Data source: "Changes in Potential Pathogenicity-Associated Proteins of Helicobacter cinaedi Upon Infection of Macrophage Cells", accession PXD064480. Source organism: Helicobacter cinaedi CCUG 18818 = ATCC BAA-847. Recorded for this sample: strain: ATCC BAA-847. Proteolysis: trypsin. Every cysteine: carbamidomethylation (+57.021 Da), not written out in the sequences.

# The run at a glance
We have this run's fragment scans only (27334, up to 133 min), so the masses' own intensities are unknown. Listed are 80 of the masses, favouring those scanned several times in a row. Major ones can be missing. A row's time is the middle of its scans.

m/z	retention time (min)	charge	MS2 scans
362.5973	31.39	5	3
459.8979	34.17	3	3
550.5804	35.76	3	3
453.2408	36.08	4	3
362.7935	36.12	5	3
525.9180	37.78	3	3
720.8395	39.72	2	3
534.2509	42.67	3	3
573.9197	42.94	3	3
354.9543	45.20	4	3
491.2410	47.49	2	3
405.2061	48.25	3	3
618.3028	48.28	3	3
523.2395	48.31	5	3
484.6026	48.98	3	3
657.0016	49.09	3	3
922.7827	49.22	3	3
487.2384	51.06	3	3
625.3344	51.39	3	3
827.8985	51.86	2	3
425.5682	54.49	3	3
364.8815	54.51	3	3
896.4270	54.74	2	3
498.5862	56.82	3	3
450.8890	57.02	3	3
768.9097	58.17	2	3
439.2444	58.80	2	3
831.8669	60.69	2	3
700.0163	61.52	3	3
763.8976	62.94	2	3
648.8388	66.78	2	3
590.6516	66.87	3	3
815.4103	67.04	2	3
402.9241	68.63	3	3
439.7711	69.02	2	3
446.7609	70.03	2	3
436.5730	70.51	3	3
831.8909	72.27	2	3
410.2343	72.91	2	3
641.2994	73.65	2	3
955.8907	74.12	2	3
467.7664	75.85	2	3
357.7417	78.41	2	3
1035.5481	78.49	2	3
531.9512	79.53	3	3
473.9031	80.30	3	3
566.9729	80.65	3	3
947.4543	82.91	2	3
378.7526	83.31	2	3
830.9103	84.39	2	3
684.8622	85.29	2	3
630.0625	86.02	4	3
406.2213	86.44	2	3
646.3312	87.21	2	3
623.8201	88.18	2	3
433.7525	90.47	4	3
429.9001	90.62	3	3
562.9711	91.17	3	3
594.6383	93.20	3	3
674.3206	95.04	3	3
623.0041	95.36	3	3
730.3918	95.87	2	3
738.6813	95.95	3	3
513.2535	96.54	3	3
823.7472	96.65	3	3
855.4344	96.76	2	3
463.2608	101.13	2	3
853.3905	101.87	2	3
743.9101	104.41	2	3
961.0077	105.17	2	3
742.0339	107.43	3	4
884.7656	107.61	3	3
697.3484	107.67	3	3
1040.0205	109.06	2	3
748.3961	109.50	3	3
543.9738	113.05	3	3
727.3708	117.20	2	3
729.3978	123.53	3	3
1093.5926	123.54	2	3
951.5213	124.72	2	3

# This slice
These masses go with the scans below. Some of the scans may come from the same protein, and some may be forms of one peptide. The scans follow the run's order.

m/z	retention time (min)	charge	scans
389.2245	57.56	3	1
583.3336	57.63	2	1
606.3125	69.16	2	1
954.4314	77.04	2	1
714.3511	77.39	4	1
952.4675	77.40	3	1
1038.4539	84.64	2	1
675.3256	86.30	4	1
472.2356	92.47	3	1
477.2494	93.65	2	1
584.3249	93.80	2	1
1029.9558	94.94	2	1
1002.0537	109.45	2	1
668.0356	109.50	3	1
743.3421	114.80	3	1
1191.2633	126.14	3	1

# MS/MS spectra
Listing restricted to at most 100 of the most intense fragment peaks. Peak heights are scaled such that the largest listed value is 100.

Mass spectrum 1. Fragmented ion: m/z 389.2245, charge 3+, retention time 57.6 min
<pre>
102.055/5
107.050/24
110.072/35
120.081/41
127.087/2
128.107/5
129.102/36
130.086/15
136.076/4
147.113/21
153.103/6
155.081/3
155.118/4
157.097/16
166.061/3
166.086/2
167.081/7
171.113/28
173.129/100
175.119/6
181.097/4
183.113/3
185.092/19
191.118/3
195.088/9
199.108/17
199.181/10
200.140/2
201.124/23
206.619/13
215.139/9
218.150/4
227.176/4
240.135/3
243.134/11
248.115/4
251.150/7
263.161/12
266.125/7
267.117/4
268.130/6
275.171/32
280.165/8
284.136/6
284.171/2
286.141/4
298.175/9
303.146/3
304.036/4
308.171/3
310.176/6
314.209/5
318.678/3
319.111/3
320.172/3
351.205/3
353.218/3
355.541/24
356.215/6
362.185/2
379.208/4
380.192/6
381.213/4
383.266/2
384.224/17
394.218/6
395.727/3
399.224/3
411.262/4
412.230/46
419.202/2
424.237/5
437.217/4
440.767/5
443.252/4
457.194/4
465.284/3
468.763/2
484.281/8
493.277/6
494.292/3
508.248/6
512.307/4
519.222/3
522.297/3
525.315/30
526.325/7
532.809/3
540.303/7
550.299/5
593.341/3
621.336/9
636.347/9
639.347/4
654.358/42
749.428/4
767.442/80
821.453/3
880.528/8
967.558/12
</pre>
Best hit: TPSILEIHGAK
Assignment confidence: secure
Source protein: Aspartate aminotransferase (HCBAA847_0967, A0AAI8QGX5)
Marked peaks:
mz,ion
102.055,Imm-E
110.072,Imm-H
129.102,y1-H2O
130.086,y1-NH3
147.113,y1
157.097,PS-CO internal
167.081,PS-H2O internal
171.113,a2
181.097,b2-H2O
185.092,PS internal
195.088,HG internal
199.108,b2
199.181,IL-CO internal
200.140,y2-H2O
201.124,y2-NH3
206.619,y4++
215.139,LE-CO internal
218.150,y2
227.176,IL internal
243.134,LE internal
251.150,IH internal
263.161,y5++
266.125,HGA internal
268.130,b3-H2O
275.171,y3
280.165,PSI-H2O internal
286.141,b3
298.175,PSI internal
308.171,IHG internal
314.209,SIL internal
318.678,y6-H2O++
355.541,y10+++
356.215,ILE internal
362.185,EIH-H2O internal
379.208,IHGA internal
380.192,EIH internal
381.213,b4-H2O
384.224,y7++
394.218,y4-H2O
399.224,b4
411.262,PSIL internal
412.230,y4
437.217,EIHG internal
440.767,y8++
443.252,SILE internal
484.281,y9++
493.277,LEIH internal
512.307,b5
525.315,y5
532.809,y10++
540.303,PSILE internal
636.347,y6-H2O
654.358,y6
749.428,y7-H2O
767.442,y7
880.528,y8
967.558,y9

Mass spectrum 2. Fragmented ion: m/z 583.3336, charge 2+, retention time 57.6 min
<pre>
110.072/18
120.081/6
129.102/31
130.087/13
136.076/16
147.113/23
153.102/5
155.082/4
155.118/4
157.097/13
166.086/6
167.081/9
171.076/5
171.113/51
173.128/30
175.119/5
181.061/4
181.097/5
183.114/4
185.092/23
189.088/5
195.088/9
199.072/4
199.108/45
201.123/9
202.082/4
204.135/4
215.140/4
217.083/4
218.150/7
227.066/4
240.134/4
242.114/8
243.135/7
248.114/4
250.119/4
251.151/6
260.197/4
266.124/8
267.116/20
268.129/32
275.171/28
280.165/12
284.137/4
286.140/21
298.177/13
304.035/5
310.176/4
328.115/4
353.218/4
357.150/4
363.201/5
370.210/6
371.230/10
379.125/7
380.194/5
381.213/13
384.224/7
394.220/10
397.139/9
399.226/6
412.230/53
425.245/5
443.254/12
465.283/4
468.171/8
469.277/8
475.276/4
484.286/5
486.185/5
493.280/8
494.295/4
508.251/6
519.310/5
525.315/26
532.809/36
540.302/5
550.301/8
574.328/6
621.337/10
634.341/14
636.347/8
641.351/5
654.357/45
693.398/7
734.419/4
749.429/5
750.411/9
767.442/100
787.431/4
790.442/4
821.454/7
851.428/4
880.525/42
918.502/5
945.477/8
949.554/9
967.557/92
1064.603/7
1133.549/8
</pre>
Same neutral mass as scan 1, in a different charge state and at about the same time. The peaks in common include scan 1's y5, y6, y7, y7++, y8, y9, y9++ and y10++.
Best hit: TPSILEIHGAK
Assignment confidence: secure
Source protein: Aspartate aminotransferase (HCBAA847_0967, A0AAI8QGX5)
Marked peaks:
mz,ion
110.072,Imm-H
129.102,y1-H2O
130.087,y1-NH3
147.113,y1
157.097,PS-CO internal
167.081,PS-H2O internal
171.113,a2
181.097,b2-H2O
185.092,PS internal
195.088,HG internal
199.108,b2
201.123,y2-NH3
215.140,LE-CO internal
218.150,y2
243.135,LE internal
251.151,IH internal
266.124,HGA internal
268.129,b3-H2O
275.171,y3
280.165,PSI-H2O internal
286.140,b3
298.177,PSI internal
371.230,a4
380.194,EIH internal
381.213,b4-H2O
384.224,y7++
394.220,y4-H2O
399.226,b4
412.230,y4
443.254,SILE internal
475.276,y9-H2O++
484.286,y9++
493.280,LEIH internal
494.295,b5-H2O
525.315,y5
532.809,y10++
540.302,PSILE internal
574.328,precursor-H2O++
636.347,y6-H2O
641.351,b6
654.357,y6
749.429,y7-H2O
750.411,y7-NH3
767.442,y7
880.525,y8
949.554,y9-H2O
967.557,y9
1064.603,y10

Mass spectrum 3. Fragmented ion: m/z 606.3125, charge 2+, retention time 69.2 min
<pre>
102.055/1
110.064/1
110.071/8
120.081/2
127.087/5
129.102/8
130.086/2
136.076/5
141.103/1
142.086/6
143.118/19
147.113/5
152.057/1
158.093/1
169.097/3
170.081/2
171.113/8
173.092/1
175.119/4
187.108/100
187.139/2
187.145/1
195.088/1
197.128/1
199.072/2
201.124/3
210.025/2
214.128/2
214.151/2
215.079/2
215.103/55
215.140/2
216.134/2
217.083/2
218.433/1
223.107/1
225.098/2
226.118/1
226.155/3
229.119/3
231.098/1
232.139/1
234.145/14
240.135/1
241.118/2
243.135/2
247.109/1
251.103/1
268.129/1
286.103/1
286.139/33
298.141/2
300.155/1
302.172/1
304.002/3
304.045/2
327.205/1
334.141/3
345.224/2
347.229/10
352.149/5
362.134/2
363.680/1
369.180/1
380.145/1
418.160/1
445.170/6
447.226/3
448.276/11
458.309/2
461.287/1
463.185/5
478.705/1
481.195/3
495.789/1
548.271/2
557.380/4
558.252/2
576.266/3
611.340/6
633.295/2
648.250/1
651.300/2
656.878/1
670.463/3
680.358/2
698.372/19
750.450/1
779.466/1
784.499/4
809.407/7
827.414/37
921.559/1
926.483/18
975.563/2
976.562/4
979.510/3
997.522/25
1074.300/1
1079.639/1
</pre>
Best hit: DVAVESYTLSK
Assignment confidence: secure
Source protein: Aspartate aminotransferase (HCBAA847_0967, A0AAI8QGX5)
Marked peaks:
mz,ion
102.055,Imm-E
129.102,y1-H2O
130.086,y1-NH3
136.076,Imm-Y
143.118,VA-CO internal
147.113,y1
171.113,VA internal
187.108,a2
187.145,TL-CO internal
197.128,TL-H2O internal
199.072,ES-H2O internal
201.124,LS internal
215.103,b2
215.140,TL internal
216.134,y2-H2O
217.083,ES internal
223.107,SY-CO internal
229.119,VE internal
234.145,y2
251.103,SY internal
268.129,b3-H2O
286.139,b3
300.155,AVE internal
302.172,TLS internal
334.141,SYT-H2O internal
347.229,y3
352.149,SYT internal
362.134,ESY-H2O internal
380.145,ESY internal
448.276,y4
481.195,ESYT internal
611.340,y5
680.358,y6-H2O
698.372,y6
809.407,y7-H2O
827.414,y7
926.483,y8
979.510,y9-H2O
997.522,y9

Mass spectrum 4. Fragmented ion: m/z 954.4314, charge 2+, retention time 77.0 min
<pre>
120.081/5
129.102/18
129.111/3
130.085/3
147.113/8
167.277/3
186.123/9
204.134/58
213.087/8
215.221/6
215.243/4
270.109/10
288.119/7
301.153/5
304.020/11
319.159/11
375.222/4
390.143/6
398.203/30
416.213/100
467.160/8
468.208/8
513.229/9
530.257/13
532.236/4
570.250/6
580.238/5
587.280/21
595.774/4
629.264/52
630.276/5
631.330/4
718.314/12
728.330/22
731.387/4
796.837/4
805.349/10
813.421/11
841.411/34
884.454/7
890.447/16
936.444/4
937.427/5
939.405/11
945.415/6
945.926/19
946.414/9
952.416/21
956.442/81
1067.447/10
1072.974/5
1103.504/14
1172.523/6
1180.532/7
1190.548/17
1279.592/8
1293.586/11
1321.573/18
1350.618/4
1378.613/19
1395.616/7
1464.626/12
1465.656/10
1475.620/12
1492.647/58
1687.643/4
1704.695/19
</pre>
Best hit: RNNEDVIDFSMGNPDGK
Assignment confidence: secure
Source protein: Aspartate aminotransferase (HCBAA847_0967, A0AAI8QGX5)
Marked peaks:
mz,ion
120.081,Imm-F
129.102,y1-H2O
129.111,a1
130.085,y1-NH3
147.113,y1
186.123,y2-H2O
204.134,y2
213.087,PD internal
270.109,PDG internal
301.153,y3-H2O
319.159,y3
390.143,SMGN internal
398.203,y4-H2O
416.213,y4
468.208,y9-NH3++
513.229,y5-NH3
530.257,y5
570.250,y6-NH3
587.280,y6
595.774,b10++
629.264,b5
718.314,y7
728.330,b6
805.349,y8
813.421,a7
841.411,b7
939.405,b8-NH3
945.415,precursor-H2O++
945.926,precursor-NH3++
952.416,y9
956.442,b8
1067.447,y10
1103.504,b9
1172.523,b10-H2O
1180.532,y11
1190.548,b10
1279.592,y12
1293.586,a11
1321.573,b11
1378.613,b12
1475.620,b13-NH3
1492.647,b13
1704.695,b15

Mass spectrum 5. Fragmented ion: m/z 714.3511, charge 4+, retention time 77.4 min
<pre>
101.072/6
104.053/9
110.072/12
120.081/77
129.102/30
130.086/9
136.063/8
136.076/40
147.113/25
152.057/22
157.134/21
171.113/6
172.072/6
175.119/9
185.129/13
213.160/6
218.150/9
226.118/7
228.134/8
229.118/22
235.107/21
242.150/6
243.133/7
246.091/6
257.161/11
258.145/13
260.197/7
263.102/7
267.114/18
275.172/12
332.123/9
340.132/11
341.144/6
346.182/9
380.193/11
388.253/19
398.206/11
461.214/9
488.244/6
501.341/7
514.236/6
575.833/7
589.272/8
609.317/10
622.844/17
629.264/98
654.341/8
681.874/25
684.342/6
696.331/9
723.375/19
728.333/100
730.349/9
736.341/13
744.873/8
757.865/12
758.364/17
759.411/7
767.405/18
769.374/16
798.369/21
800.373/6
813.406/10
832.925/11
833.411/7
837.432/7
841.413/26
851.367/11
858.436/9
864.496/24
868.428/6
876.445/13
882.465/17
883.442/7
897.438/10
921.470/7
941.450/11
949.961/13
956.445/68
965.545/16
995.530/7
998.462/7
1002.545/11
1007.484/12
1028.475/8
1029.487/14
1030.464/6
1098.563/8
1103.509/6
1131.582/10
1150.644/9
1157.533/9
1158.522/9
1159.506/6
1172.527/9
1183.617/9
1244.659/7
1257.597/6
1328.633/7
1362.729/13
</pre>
Against scan 4, the neutral mass is about 946.53 Da heavier. The peaks in common include scan 4's b5, b6, b7, b8, b9 and y1. Shifted by that mass: scan 4's y2 to 1150.644 (y10 here), y4 to 1362.729 (y12 here).
Best hit: RNNEDVIDFSMGNPDGKTPEHIIQK
Assignment confidence: secure
Source protein: Aspartate aminotransferase (HCBAA847_0967, A0AAI8QGX5)
Marked peaks:
mz,ion
101.072,Imm-Q
104.053,Imm-M
110.072,Imm-H
120.081,Imm-F
129.102,y1-H2O
130.086,y1-NH3
147.113,y1
172.072,GN internal
213.160,VI internal
229.118,ID internal
235.107,FS internal
242.150,IQ internal
257.161,y2-H2O
258.145,y2-NH3
263.102,DF internal
275.172,y2
380.193,EHI internal
388.253,y3
398.206,PDGK internal
501.341,y4
514.236,b4
575.833,y10++
629.264,b5
681.874,y12++
728.333,b6
767.405,y14++
832.925,y15++
841.413,b7
864.496,y7
876.445,y16++
941.450,y17-NH3++
949.961,y17++
956.445,b8
965.545,y8
1007.484,y18++
1103.509,b9
1150.644,y10
1172.527,b10-H2O
1362.729,y12

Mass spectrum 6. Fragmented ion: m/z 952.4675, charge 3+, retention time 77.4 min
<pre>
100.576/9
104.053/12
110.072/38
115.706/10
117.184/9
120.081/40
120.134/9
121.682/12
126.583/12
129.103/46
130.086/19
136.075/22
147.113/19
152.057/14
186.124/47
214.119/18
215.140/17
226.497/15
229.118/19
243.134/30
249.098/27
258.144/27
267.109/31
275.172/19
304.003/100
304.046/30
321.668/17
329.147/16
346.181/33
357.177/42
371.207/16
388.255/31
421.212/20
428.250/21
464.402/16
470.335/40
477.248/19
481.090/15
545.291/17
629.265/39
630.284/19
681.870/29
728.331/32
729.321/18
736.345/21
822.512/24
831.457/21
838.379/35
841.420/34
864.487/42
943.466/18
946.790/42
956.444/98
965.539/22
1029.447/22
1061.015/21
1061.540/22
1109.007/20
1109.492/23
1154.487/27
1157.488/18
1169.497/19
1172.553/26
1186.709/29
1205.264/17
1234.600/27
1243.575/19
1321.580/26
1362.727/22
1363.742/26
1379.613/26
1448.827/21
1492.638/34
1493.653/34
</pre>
Best hit: RNNEDVIDFSMGNPDGKTPEHIIQK with an M+1 precursor
Assignment confidence: secure
Source protein: Aspartate aminotransferase (HCBAA847_0967, A0AAI8QGX5)
Marked peaks:
mz,ion
104.053,Imm-M
110.072,Imm-H
120.081,Imm-F
129.103,y1-H2O
130.086,y1-NH3
147.113,y1
258.144,y2-NH3
275.172,y2
388.255,y3
421.212,b7++
477.248,PEHI internal
629.265,b5
681.870,y12++
728.331,b6
841.420,b7
864.487,y7
956.444,b8
965.539,y8
1109.007,b20++
1321.580,b11
1362.727,y12
1492.638,b13
1493.653,b13 M+1

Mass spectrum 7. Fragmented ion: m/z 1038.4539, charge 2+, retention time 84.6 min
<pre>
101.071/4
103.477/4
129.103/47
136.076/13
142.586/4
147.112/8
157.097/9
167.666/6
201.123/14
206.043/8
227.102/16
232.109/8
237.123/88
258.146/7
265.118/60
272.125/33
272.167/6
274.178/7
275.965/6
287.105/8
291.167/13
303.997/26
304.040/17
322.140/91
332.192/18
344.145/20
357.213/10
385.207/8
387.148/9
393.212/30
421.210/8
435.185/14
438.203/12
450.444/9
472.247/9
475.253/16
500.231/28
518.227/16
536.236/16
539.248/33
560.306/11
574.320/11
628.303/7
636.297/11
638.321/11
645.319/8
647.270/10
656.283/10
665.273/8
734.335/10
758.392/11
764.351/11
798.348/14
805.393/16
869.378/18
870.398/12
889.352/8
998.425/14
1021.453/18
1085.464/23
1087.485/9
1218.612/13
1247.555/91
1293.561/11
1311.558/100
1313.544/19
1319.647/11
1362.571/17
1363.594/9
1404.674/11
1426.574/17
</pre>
Best hit: TYGVDLDPESEACVTM[Oxidation]GSK with an M+1 precursor
Assignment confidence: secure
Source protein: Aspartate aminotransferase (HCBAA847_0967, A0AAI8QGX5)
Marked peaks:
mz,ion
129.103,y1-H2O
136.076,Imm-Y
147.112,y1
157.097,GV internal
201.123,VT internal
227.102,PE internal
237.123,a2
265.118,b2
272.125,GVD internal
291.167,y3
322.140,b3
344.145,DLD internal
385.207,GVDL internal
393.212,a4
421.210,b4
435.185,YGVD internal
438.203,y4
475.253,y5-CH4SO
518.227,b5-H2O
536.236,b5
539.248,y5
574.320,y6-CH4SO
638.321,y6
647.270,y12-H2O++
656.283,y12++
764.351,b7
798.348,y7
805.393,y8-CH4SO
869.378,y8
998.425,y9
1085.464,y10
1247.555,y12-CH4SO
1293.561,y12-H2O
1311.558,y12
1426.574,y13

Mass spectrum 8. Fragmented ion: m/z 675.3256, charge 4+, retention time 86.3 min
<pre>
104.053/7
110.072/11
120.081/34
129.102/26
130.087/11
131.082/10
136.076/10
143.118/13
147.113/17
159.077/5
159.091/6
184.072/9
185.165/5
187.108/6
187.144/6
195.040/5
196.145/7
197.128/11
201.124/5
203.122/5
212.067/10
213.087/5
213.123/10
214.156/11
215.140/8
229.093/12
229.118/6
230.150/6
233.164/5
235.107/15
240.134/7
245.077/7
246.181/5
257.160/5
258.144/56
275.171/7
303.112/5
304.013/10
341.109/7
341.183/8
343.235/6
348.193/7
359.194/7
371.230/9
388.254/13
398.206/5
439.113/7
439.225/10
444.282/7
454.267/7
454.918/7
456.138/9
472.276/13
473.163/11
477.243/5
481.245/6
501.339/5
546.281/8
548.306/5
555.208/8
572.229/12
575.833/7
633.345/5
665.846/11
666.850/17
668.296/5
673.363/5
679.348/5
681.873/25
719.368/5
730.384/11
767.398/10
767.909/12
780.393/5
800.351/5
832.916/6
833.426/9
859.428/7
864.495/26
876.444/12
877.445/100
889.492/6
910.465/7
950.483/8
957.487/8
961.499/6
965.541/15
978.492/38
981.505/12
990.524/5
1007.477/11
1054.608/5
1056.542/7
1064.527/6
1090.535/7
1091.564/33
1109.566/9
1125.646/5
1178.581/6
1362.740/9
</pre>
Relative to scan 5, the neutral mass is about 156.10 Da lighter. The peaks in common include that scan's y7, y8, y10++, y12, y12++, y14++, y15++ and y16++. Shifted by that mass: that scan's b5 to 473.163 (b4 here), b6 to 572.229 (b5 here), b8 to 800.351 (b7 here).
Best hit: NNEDVIDFSMGNPDGKTPEHIIQK
Assignment confidence: secure
Source protein: Aspartate aminotransferase (HCBAA847_0967, A0AAI8QGX5)
Marked peaks:
mz,ion
104.053,Imm-M
110.072,Imm-H
120.081,Imm-F
129.102,y1-H2O
130.087,y1-NH3
147.113,y1
212.067,b2-NH3
229.093,b2
257.160,y2-H2O
258.144,y2-NH3
275.171,y2
303.112,MGN internal
341.109,b3-NH3
371.230,y3-NH3
388.254,y3
398.206,PDGK internal
454.918,y12+++
456.138,b4-NH3
473.163,b4
477.243,PEHI internal
501.339,y4
555.208,b5-NH3
572.229,b5
575.833,y10++
633.345,y11++
668.296,b6-NH3
673.363,y12-NH3++
681.873,y12++
730.384,y13-NH3++
767.398,y14++
800.351,b7
832.916,y15++
864.495,y7
876.444,y16++
965.541,y8
1362.740,y12
Probable second peptide in the scan: SGLLTPTMSLSNK, 2+, precursor 674.86. Ions: b5 472.276, y5 548.306, y6 679.348, y7 780.393, y8 877.445, y9 978.492

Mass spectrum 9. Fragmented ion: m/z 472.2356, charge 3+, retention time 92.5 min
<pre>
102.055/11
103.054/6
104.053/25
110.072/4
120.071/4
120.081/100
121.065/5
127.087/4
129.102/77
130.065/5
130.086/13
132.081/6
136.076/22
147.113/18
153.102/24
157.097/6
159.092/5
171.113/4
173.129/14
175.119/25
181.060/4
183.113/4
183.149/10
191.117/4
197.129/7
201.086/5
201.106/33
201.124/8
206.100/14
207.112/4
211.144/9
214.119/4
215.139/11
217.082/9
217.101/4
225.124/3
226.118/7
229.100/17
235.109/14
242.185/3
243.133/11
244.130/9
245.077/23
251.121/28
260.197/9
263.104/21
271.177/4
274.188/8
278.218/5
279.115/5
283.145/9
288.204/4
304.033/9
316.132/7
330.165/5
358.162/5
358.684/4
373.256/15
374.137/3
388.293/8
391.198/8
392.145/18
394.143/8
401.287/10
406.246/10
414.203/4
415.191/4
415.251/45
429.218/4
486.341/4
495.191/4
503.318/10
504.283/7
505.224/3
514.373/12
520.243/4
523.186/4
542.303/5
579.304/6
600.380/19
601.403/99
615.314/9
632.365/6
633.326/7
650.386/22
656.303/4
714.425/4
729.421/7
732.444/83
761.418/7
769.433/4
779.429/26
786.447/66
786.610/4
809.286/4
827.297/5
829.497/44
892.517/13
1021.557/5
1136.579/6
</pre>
Best hit: MFDEIEFDKIK
Assignment confidence: secure
Source protein: Aspartate aminotransferase (HCBAA847_0967, A0AAI8QGX5)
Marked peaks:
mz,ion
102.055,Imm-E
104.053,Imm-M
120.081,Imm-F
129.102,y1-H2O
130.086,y1-NH3
147.113,y1
242.185,y2-H2O
251.121,a2
260.197,y2
279.115,b2
358.162,DEI internal
374.137,FDE-H2O internal
388.293,y3
391.198,FDK internal
392.145,FDE internal
394.143,b3
495.191,a4
503.318,y4
504.283,FDKI internal
520.243,EFDK internal
523.186,b4
633.326,y10-H2O++
650.386,y5
761.418,y6-H2O
779.429,y6
892.517,y7
1021.557,y8
1136.579,y9

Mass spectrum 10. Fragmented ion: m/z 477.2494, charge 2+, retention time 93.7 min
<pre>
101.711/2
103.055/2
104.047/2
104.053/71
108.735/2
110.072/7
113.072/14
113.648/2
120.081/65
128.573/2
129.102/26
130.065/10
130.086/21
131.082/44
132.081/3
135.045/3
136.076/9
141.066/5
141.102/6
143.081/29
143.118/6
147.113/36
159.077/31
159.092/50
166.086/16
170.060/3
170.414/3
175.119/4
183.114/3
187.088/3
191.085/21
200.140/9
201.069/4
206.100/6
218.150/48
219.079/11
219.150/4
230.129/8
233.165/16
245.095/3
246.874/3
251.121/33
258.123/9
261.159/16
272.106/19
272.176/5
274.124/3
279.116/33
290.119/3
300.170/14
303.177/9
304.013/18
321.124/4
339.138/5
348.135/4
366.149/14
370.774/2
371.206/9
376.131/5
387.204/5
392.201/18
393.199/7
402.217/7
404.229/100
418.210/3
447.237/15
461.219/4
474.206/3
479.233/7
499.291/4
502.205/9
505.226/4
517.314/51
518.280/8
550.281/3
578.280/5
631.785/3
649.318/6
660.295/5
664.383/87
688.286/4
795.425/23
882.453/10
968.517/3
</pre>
Best hit: ASMFIWAK
Assignment confidence: secure
Source protein: Aspartate aminotransferase (HCBAA847_0967, A0AAI8QGX5)
Marked peaks:
mz,ion
104.053,Imm-M
120.081,Imm-F
129.102,y1-H2O
130.086,y1-NH3
131.082,a2
141.066,b2-H2O
147.113,y1
159.077,b2
159.092,Imm-W
191.085,SM-CO internal
200.140,y2-H2O
201.069,SM-H2O internal
218.150,y2
219.079,SM internal
230.129,WA-CO internal
233.165,FI-CO internal
251.121,MF-CO internal
258.123,WA internal
261.159,FI internal
272.106,b3-H2O
272.176,IW-CO internal
279.116,MF internal
290.119,b3
300.170,IW internal
366.149,SMF internal
371.206,IWA internal
387.204,y3-NH3
392.201,MFI internal
404.229,y3
447.237,FIW internal
479.233,SMFI internal
517.314,y4
518.280,FIWA internal
578.280,MFIW internal
664.383,y5
795.425,y6
882.453,y7

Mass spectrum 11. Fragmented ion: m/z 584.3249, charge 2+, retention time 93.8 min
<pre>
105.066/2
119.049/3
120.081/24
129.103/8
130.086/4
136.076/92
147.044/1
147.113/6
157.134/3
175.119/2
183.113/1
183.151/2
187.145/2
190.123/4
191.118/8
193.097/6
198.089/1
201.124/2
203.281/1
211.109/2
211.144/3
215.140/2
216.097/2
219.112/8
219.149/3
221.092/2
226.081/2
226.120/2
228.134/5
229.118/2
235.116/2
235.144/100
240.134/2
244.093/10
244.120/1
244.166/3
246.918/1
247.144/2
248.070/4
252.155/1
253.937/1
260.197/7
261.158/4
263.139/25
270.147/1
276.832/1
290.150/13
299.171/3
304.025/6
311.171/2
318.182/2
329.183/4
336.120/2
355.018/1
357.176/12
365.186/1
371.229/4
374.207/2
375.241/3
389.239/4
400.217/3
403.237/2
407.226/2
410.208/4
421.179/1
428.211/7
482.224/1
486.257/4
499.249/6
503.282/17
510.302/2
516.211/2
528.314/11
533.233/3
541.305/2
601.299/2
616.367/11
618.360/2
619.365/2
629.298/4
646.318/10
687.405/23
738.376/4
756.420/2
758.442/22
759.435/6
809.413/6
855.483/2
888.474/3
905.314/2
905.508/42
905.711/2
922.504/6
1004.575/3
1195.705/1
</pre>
Best hit: YVFAAINEIK
Assignment confidence: secure
Source protein: Aspartate aminotransferase (HCBAA847_0967, A0AAI8QGX5)
Marked peaks:
mz,ion
120.081,Imm-F
129.103,y1-H2O
130.086,y1-NH3
136.076,Imm-Y
147.113,y1
191.118,FA-CO internal
216.097,NE-CO internal
219.112,FA internal
219.149,VF-CO internal
226.081,NE-H2O internal
228.134,IN internal
235.144,a2
244.093,NE internal
247.144,VF internal
260.197,y2
263.139,b2
290.150,FAA internal
299.171,AIN internal
318.182,VFA internal
357.176,INE internal
371.229,y3-H2O
389.239,y3
403.237,FAAI internal
410.208,b3
428.211,AINE internal
486.257,y4-NH3
503.282,y4
616.367,y5
687.405,y6
758.442,y7
905.508,y8
1004.575,y9

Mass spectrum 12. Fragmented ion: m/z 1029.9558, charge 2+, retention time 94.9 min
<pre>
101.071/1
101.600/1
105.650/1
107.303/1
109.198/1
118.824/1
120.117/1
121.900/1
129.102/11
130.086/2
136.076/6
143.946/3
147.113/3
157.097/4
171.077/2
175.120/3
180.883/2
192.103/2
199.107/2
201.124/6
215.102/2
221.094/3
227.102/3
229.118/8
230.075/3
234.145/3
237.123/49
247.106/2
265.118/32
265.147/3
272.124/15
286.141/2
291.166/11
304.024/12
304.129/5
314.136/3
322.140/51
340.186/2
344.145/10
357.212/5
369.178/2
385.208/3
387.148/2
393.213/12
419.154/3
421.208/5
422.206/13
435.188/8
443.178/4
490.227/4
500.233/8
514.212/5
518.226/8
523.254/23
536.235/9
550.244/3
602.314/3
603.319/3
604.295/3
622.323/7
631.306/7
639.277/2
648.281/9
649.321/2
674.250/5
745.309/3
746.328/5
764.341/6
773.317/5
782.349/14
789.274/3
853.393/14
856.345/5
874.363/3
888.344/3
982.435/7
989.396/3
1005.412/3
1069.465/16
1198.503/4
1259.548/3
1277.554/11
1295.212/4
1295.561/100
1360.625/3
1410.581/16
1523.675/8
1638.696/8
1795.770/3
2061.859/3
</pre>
Best hit: TYGVDLDPESEACVTMGSK
Assignment confidence: secure
Source protein: Aspartate aminotransferase (HCBAA847_0967, A0AAI8QGX5)
Marked peaks:
mz,ion
129.102,y1-H2O
130.086,y1-NH3
136.076,Imm-Y
147.113,y1
157.097,GV internal
199.107,PE-CO internal
201.124,VT internal
215.102,VD internal
221.094,YG internal
227.102,PE internal
229.118,DL internal
234.145,y2
237.123,a2
247.106,b2-H2O
265.118,b2
272.124,GVD internal
291.166,y3
304.129,b3-H2O
314.136,PES internal
322.140,b3
344.145,DLD internal
385.208,GVDL internal
393.213,a4
421.208,b4
422.206,y4
435.188,YGVD internal
443.178,PESE internal
514.212,PESEA internal
518.226,b5-H2O
523.254,y5
536.235,b5
622.323,y6
631.306,b6-H2O
639.277,y12-H2O++
648.281,y12++
649.321,b6
746.328,b7-H2O
764.341,b7
782.349,y7
853.393,y8
982.435,y9
1069.465,y10
1198.503,y11
1259.548,b12-H2O
1277.554,b12
1295.561,y12
1410.581,y13
1523.675,y14
1638.696,y15

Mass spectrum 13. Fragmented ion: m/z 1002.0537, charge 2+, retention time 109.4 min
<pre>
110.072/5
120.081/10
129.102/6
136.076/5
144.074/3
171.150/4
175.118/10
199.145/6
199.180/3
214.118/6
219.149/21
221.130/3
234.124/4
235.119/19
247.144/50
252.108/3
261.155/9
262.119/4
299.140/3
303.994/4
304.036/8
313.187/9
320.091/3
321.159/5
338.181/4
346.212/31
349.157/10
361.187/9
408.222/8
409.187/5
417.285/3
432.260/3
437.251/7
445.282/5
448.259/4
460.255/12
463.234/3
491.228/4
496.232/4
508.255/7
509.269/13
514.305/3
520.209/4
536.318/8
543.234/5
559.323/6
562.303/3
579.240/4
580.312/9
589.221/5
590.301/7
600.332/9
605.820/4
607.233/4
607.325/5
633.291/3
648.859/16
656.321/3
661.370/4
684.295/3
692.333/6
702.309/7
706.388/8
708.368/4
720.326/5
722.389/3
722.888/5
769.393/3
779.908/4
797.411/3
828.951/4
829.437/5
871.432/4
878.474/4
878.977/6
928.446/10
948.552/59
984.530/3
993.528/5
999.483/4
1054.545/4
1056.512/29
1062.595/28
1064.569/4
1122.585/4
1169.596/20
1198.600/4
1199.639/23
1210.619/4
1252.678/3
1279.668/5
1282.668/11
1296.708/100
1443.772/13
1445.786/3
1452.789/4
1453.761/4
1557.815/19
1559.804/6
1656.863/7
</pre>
Best hit: FVVVNFPHNPTTIVVYR with an M+1 precursor
Assignment confidence: secure
Source protein: Aspartate aminotransferase (HCBAA847_0967, A0AAI8QGX5)
Marked peaks:
mz,ion
110.072,Imm-H
120.081,Imm-F
136.076,Imm-Y
171.150,VV-CO internal
175.118,y1
199.145,VV internal
214.118,VN internal
219.149,a2
234.124,NF-CO internal
235.119,PH internal
247.144,b2
252.108,HN internal
262.119,NF internal
313.187,VVN internal
321.159,y2-NH3
338.181,y2
346.212,b3
361.187,VNF internal
417.285,a4
437.251,y3
445.282,b4
460.255,VVNF internal
496.232,NFPH internal
536.318,y4
559.323,b5
600.332,y10++
648.859,y11++
706.388,b6
722.389,y12++
722.888,y12++ M+1
828.951,y14++
878.474,y15++
878.977,y15++ M+1
948.552,y8
1054.545,b9
1062.595,y9
1199.639,y10
1279.668,y11-NH3
1296.708,y11
1443.772,y12
1557.815,y13

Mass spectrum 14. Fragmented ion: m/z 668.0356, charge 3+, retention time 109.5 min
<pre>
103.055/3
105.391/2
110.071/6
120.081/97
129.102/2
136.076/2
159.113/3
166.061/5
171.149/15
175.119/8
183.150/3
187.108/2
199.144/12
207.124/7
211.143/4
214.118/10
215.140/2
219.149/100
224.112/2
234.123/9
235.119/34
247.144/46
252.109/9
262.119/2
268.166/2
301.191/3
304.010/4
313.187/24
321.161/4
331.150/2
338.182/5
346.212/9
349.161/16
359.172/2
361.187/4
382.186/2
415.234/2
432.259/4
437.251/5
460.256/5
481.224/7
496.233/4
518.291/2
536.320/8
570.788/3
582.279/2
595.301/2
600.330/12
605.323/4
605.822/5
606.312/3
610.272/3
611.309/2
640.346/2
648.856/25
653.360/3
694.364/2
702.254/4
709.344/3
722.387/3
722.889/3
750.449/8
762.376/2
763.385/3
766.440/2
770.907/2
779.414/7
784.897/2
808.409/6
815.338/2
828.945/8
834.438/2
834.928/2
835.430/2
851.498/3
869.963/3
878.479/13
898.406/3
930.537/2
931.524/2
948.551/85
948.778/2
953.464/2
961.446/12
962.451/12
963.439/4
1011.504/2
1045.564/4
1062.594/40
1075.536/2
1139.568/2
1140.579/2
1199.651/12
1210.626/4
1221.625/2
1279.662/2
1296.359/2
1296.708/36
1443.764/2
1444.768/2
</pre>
Best hit: FVVVNFPHNPTTIVVYR
Assignment confidence: secure
Source protein: Aspartate aminotransferase (HCBAA847_0967, A0AAI8QGX5)
Marked peaks:
mz,ion
110.071,Imm-H
120.081,Imm-F
136.076,Imm-Y
171.149,VV-CO internal
175.119,y1
199.144,VV internal
207.124,PH-CO internal
214.118,VN internal
215.140,TI internal
219.149,a2
224.112,HN-CO internal
234.123,NF-CO internal
235.119,PH internal
247.144,b2
252.109,HN internal
262.119,NF internal
313.187,VVN internal
338.182,y2
346.212,b3
349.161,PHN internal
359.172,NFP internal
361.187,VNF internal
382.186,FPH internal
437.251,y3
460.256,VVNF internal
496.233,NFPH internal
536.320,y4
600.330,y10++
640.346,y11-NH3++
648.856,y11++
722.387,y12++
722.889,y12++ M+1
750.449,y6
779.414,y13++
828.945,y14++
851.498,y7
869.963,y15-NH3++
878.479,y15++
930.537,y8-H2O
931.524,y8-NH3
948.551,y8
1045.564,y9-NH3
1062.594,y9
1199.651,y10
1296.708,y11
1443.764,y12
1444.768,y12 M+1

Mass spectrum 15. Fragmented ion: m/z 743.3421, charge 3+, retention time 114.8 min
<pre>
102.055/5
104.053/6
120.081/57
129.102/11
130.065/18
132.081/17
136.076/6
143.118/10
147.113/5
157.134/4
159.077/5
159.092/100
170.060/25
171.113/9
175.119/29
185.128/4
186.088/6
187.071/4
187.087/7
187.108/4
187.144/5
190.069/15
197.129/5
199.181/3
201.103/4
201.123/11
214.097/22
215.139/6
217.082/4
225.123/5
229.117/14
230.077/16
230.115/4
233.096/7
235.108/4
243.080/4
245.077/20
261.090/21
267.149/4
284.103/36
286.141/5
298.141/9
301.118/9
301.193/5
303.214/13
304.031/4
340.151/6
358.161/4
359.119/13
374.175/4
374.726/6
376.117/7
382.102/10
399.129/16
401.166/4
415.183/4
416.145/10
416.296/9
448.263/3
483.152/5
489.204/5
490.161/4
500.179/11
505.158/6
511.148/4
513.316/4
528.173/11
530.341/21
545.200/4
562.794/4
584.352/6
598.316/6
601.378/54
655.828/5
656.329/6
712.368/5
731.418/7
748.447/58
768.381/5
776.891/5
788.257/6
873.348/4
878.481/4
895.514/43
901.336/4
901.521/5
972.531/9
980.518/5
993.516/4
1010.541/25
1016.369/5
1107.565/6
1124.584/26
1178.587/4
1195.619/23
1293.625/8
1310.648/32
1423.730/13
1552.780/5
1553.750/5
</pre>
Best hit: WNDEMELDANDFFANIKR
Assignment confidence: secure
Source protein: Aspartate aminotransferase (HCBAA847_0967, A0AAI8QGX5)
Marked peaks:
mz,ion
102.055,Imm-E
104.053,Imm-M
120.081,Imm-F
159.077,DA-CO internal
159.092,Imm-W
175.119,y1
186.088,AN internal
187.071,DA internal
201.123,LD-CO internal
217.082,DE-CO internal
229.117,LD internal
230.077,ND internal
233.096,EM-CO internal
243.080,EM-H2O internal
245.077,DE internal
261.090,EM internal
284.103,b2-NH3
301.193,y5++
303.214,y2
340.151,ELD-H2O internal
358.161,ELD internal
359.119,NDE internal
374.175,MEL internal
374.726,y6++
376.117,DEM internal
399.129,b3-NH3
416.296,y3
448.263,y7++
489.204,MELD internal
490.161,NDEM internal
505.158,DEME internal
513.316,y4-NH3
528.173,b4-NH3
530.341,y4
545.200,b4
562.794,y9++
584.352,y5-NH3
598.316,y10++
601.378,y5
655.828,y11++
656.329,y11++ M+1
712.368,y12++
731.418,y6-NH3
748.447,y6
768.381,y13-NH3++
776.891,y13++
788.257,b6-NH3
878.481,y7-NH3
895.514,y7
901.336,b7-NH3
993.516,y8-NH3
1010.541,y8
1016.369,b8-NH3
1107.565,y9-NH3
1124.584,y9
1178.587,y10-NH3
1195.619,y10
1293.625,y11-NH3
1310.648,y11
1423.730,y12
1552.780,y13

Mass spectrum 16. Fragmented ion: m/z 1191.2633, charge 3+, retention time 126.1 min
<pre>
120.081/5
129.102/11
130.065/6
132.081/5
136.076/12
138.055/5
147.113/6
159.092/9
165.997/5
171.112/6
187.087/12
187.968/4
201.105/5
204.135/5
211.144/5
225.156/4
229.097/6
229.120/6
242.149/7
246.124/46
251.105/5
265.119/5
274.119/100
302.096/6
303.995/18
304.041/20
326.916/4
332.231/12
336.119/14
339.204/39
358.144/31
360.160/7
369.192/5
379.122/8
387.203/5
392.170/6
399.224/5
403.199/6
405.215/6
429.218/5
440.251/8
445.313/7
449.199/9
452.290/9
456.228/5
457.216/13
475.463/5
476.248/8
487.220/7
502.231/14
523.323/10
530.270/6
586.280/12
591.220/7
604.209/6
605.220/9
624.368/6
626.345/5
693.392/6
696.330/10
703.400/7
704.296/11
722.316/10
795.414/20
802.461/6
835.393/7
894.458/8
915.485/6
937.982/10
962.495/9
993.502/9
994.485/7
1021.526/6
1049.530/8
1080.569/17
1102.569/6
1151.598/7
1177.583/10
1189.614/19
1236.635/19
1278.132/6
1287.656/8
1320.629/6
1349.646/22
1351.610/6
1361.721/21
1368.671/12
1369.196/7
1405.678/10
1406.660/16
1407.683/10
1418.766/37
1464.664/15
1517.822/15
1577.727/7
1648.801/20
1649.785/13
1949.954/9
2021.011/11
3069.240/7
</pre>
Best hit: SWIDYGIYTPLQIASTIALDGDQSCVEEIKGK with an M+1 precursor
Assignment confidence: secure
Source protein: Aspartate aminotransferase (HCBAA847_0967, A0AAI8QGX5)
Marked peaks:
mz,ion
129.102,y1-H2O
136.076,Imm-Y
147.113,y1
159.092,Imm-W
204.135,y2
246.124,a2
274.119,b2
332.231,y3
336.119,DYG internal
339.204,PLQ internal
369.192,b3-H2O
387.203,b3
440.251,TPLQ internal
445.313,y4
452.290,PLQI internal
502.231,b4
523.323,PLQIA internal
703.400,y6
704.296,b6-H2O
722.316,b6
802.461,y7
835.393,b7
962.495,y8
1049.530,y9
1177.583,y10
1236.635,y23++
1278.132,y24-H2O++
1349.646,y12
1368.671,y25++
1464.664,y13
1577.727,y14
1648.801,y15
1949.954,y18
2021.011,y19

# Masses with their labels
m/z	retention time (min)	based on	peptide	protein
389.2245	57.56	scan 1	TPSILEIHGAK	Aspartate aminotransferase (A0AAI8QGX5)
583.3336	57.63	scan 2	TPSILEIHGAK	Aspartate aminotransferase (A0AAI8QGX5)
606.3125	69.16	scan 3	DVAVESYTLSK	Aspartate aminotransferase (A0AAI8QGX5)
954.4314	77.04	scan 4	RNNEDVIDFSMGNPDGK	Aspartate aminotransferase (A0AAI8QGX5)
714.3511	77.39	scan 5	RNNEDVIDFSMGNPDGKTPEHIIQK	Aspartate aminotransferase (A0AAI8QGX5)
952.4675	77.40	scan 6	RNNEDVIDFSMGNPDGKTPEHIIQK with an M+1 precursor	Aspartate aminotransferase (A0AAI8QGX5)
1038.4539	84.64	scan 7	TYGVDLDPESEACVTM[Oxidation]GSK with an M+1 precursor	Aspartate aminotransferase (A0AAI8QGX5)
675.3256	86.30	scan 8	NNEDVIDFSMGNPDGKTPEHIIQK	Aspartate aminotransferase (A0AAI8QGX5)
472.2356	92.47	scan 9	MFDEIEFDKIK	Aspartate aminotransferase (A0AAI8QGX5)
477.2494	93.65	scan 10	ASMFIWAK	Aspartate aminotransferase (A0AAI8QGX5)
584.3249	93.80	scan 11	YVFAAINEIK	Aspartate aminotransferase (A0AAI8QGX5)
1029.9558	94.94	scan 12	TYGVDLDPESEACVTMGSK	Aspartate aminotransferase (A0AAI8QGX5)
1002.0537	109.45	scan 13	FVVVNFPHNPTTIVVYR with an M+1 precursor	Aspartate aminotransferase (A0AAI8QGX5)
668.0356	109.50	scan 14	FVVVNFPHNPTTIVVYR	Aspartate aminotransferase (A0AAI8QGX5)
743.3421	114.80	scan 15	WNDEMELDANDFFANIKR	Aspartate aminotransferase (A0AAI8QGX5)
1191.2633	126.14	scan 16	SWIDYGIYTPLQIASTIALDGDQSCVEEIKGK with an M+1 precursor	Aspartate aminotransferase (A0AAI8QGX5)

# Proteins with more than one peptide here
- Scans 1, 2, 3, 4, 5, 6, 7, 8, 9, 10, 11, 12, 13, 14, 15 and 16: 12 peptides of Aspartate aminotransferase (HCBAA847_0967, A0AAI8QGX5). These scans cover residues 1-11, 16-25, 30-54, 87-105, 150-167, 178-194, 227-248, 275-306 and 330-337 of its 402 residues.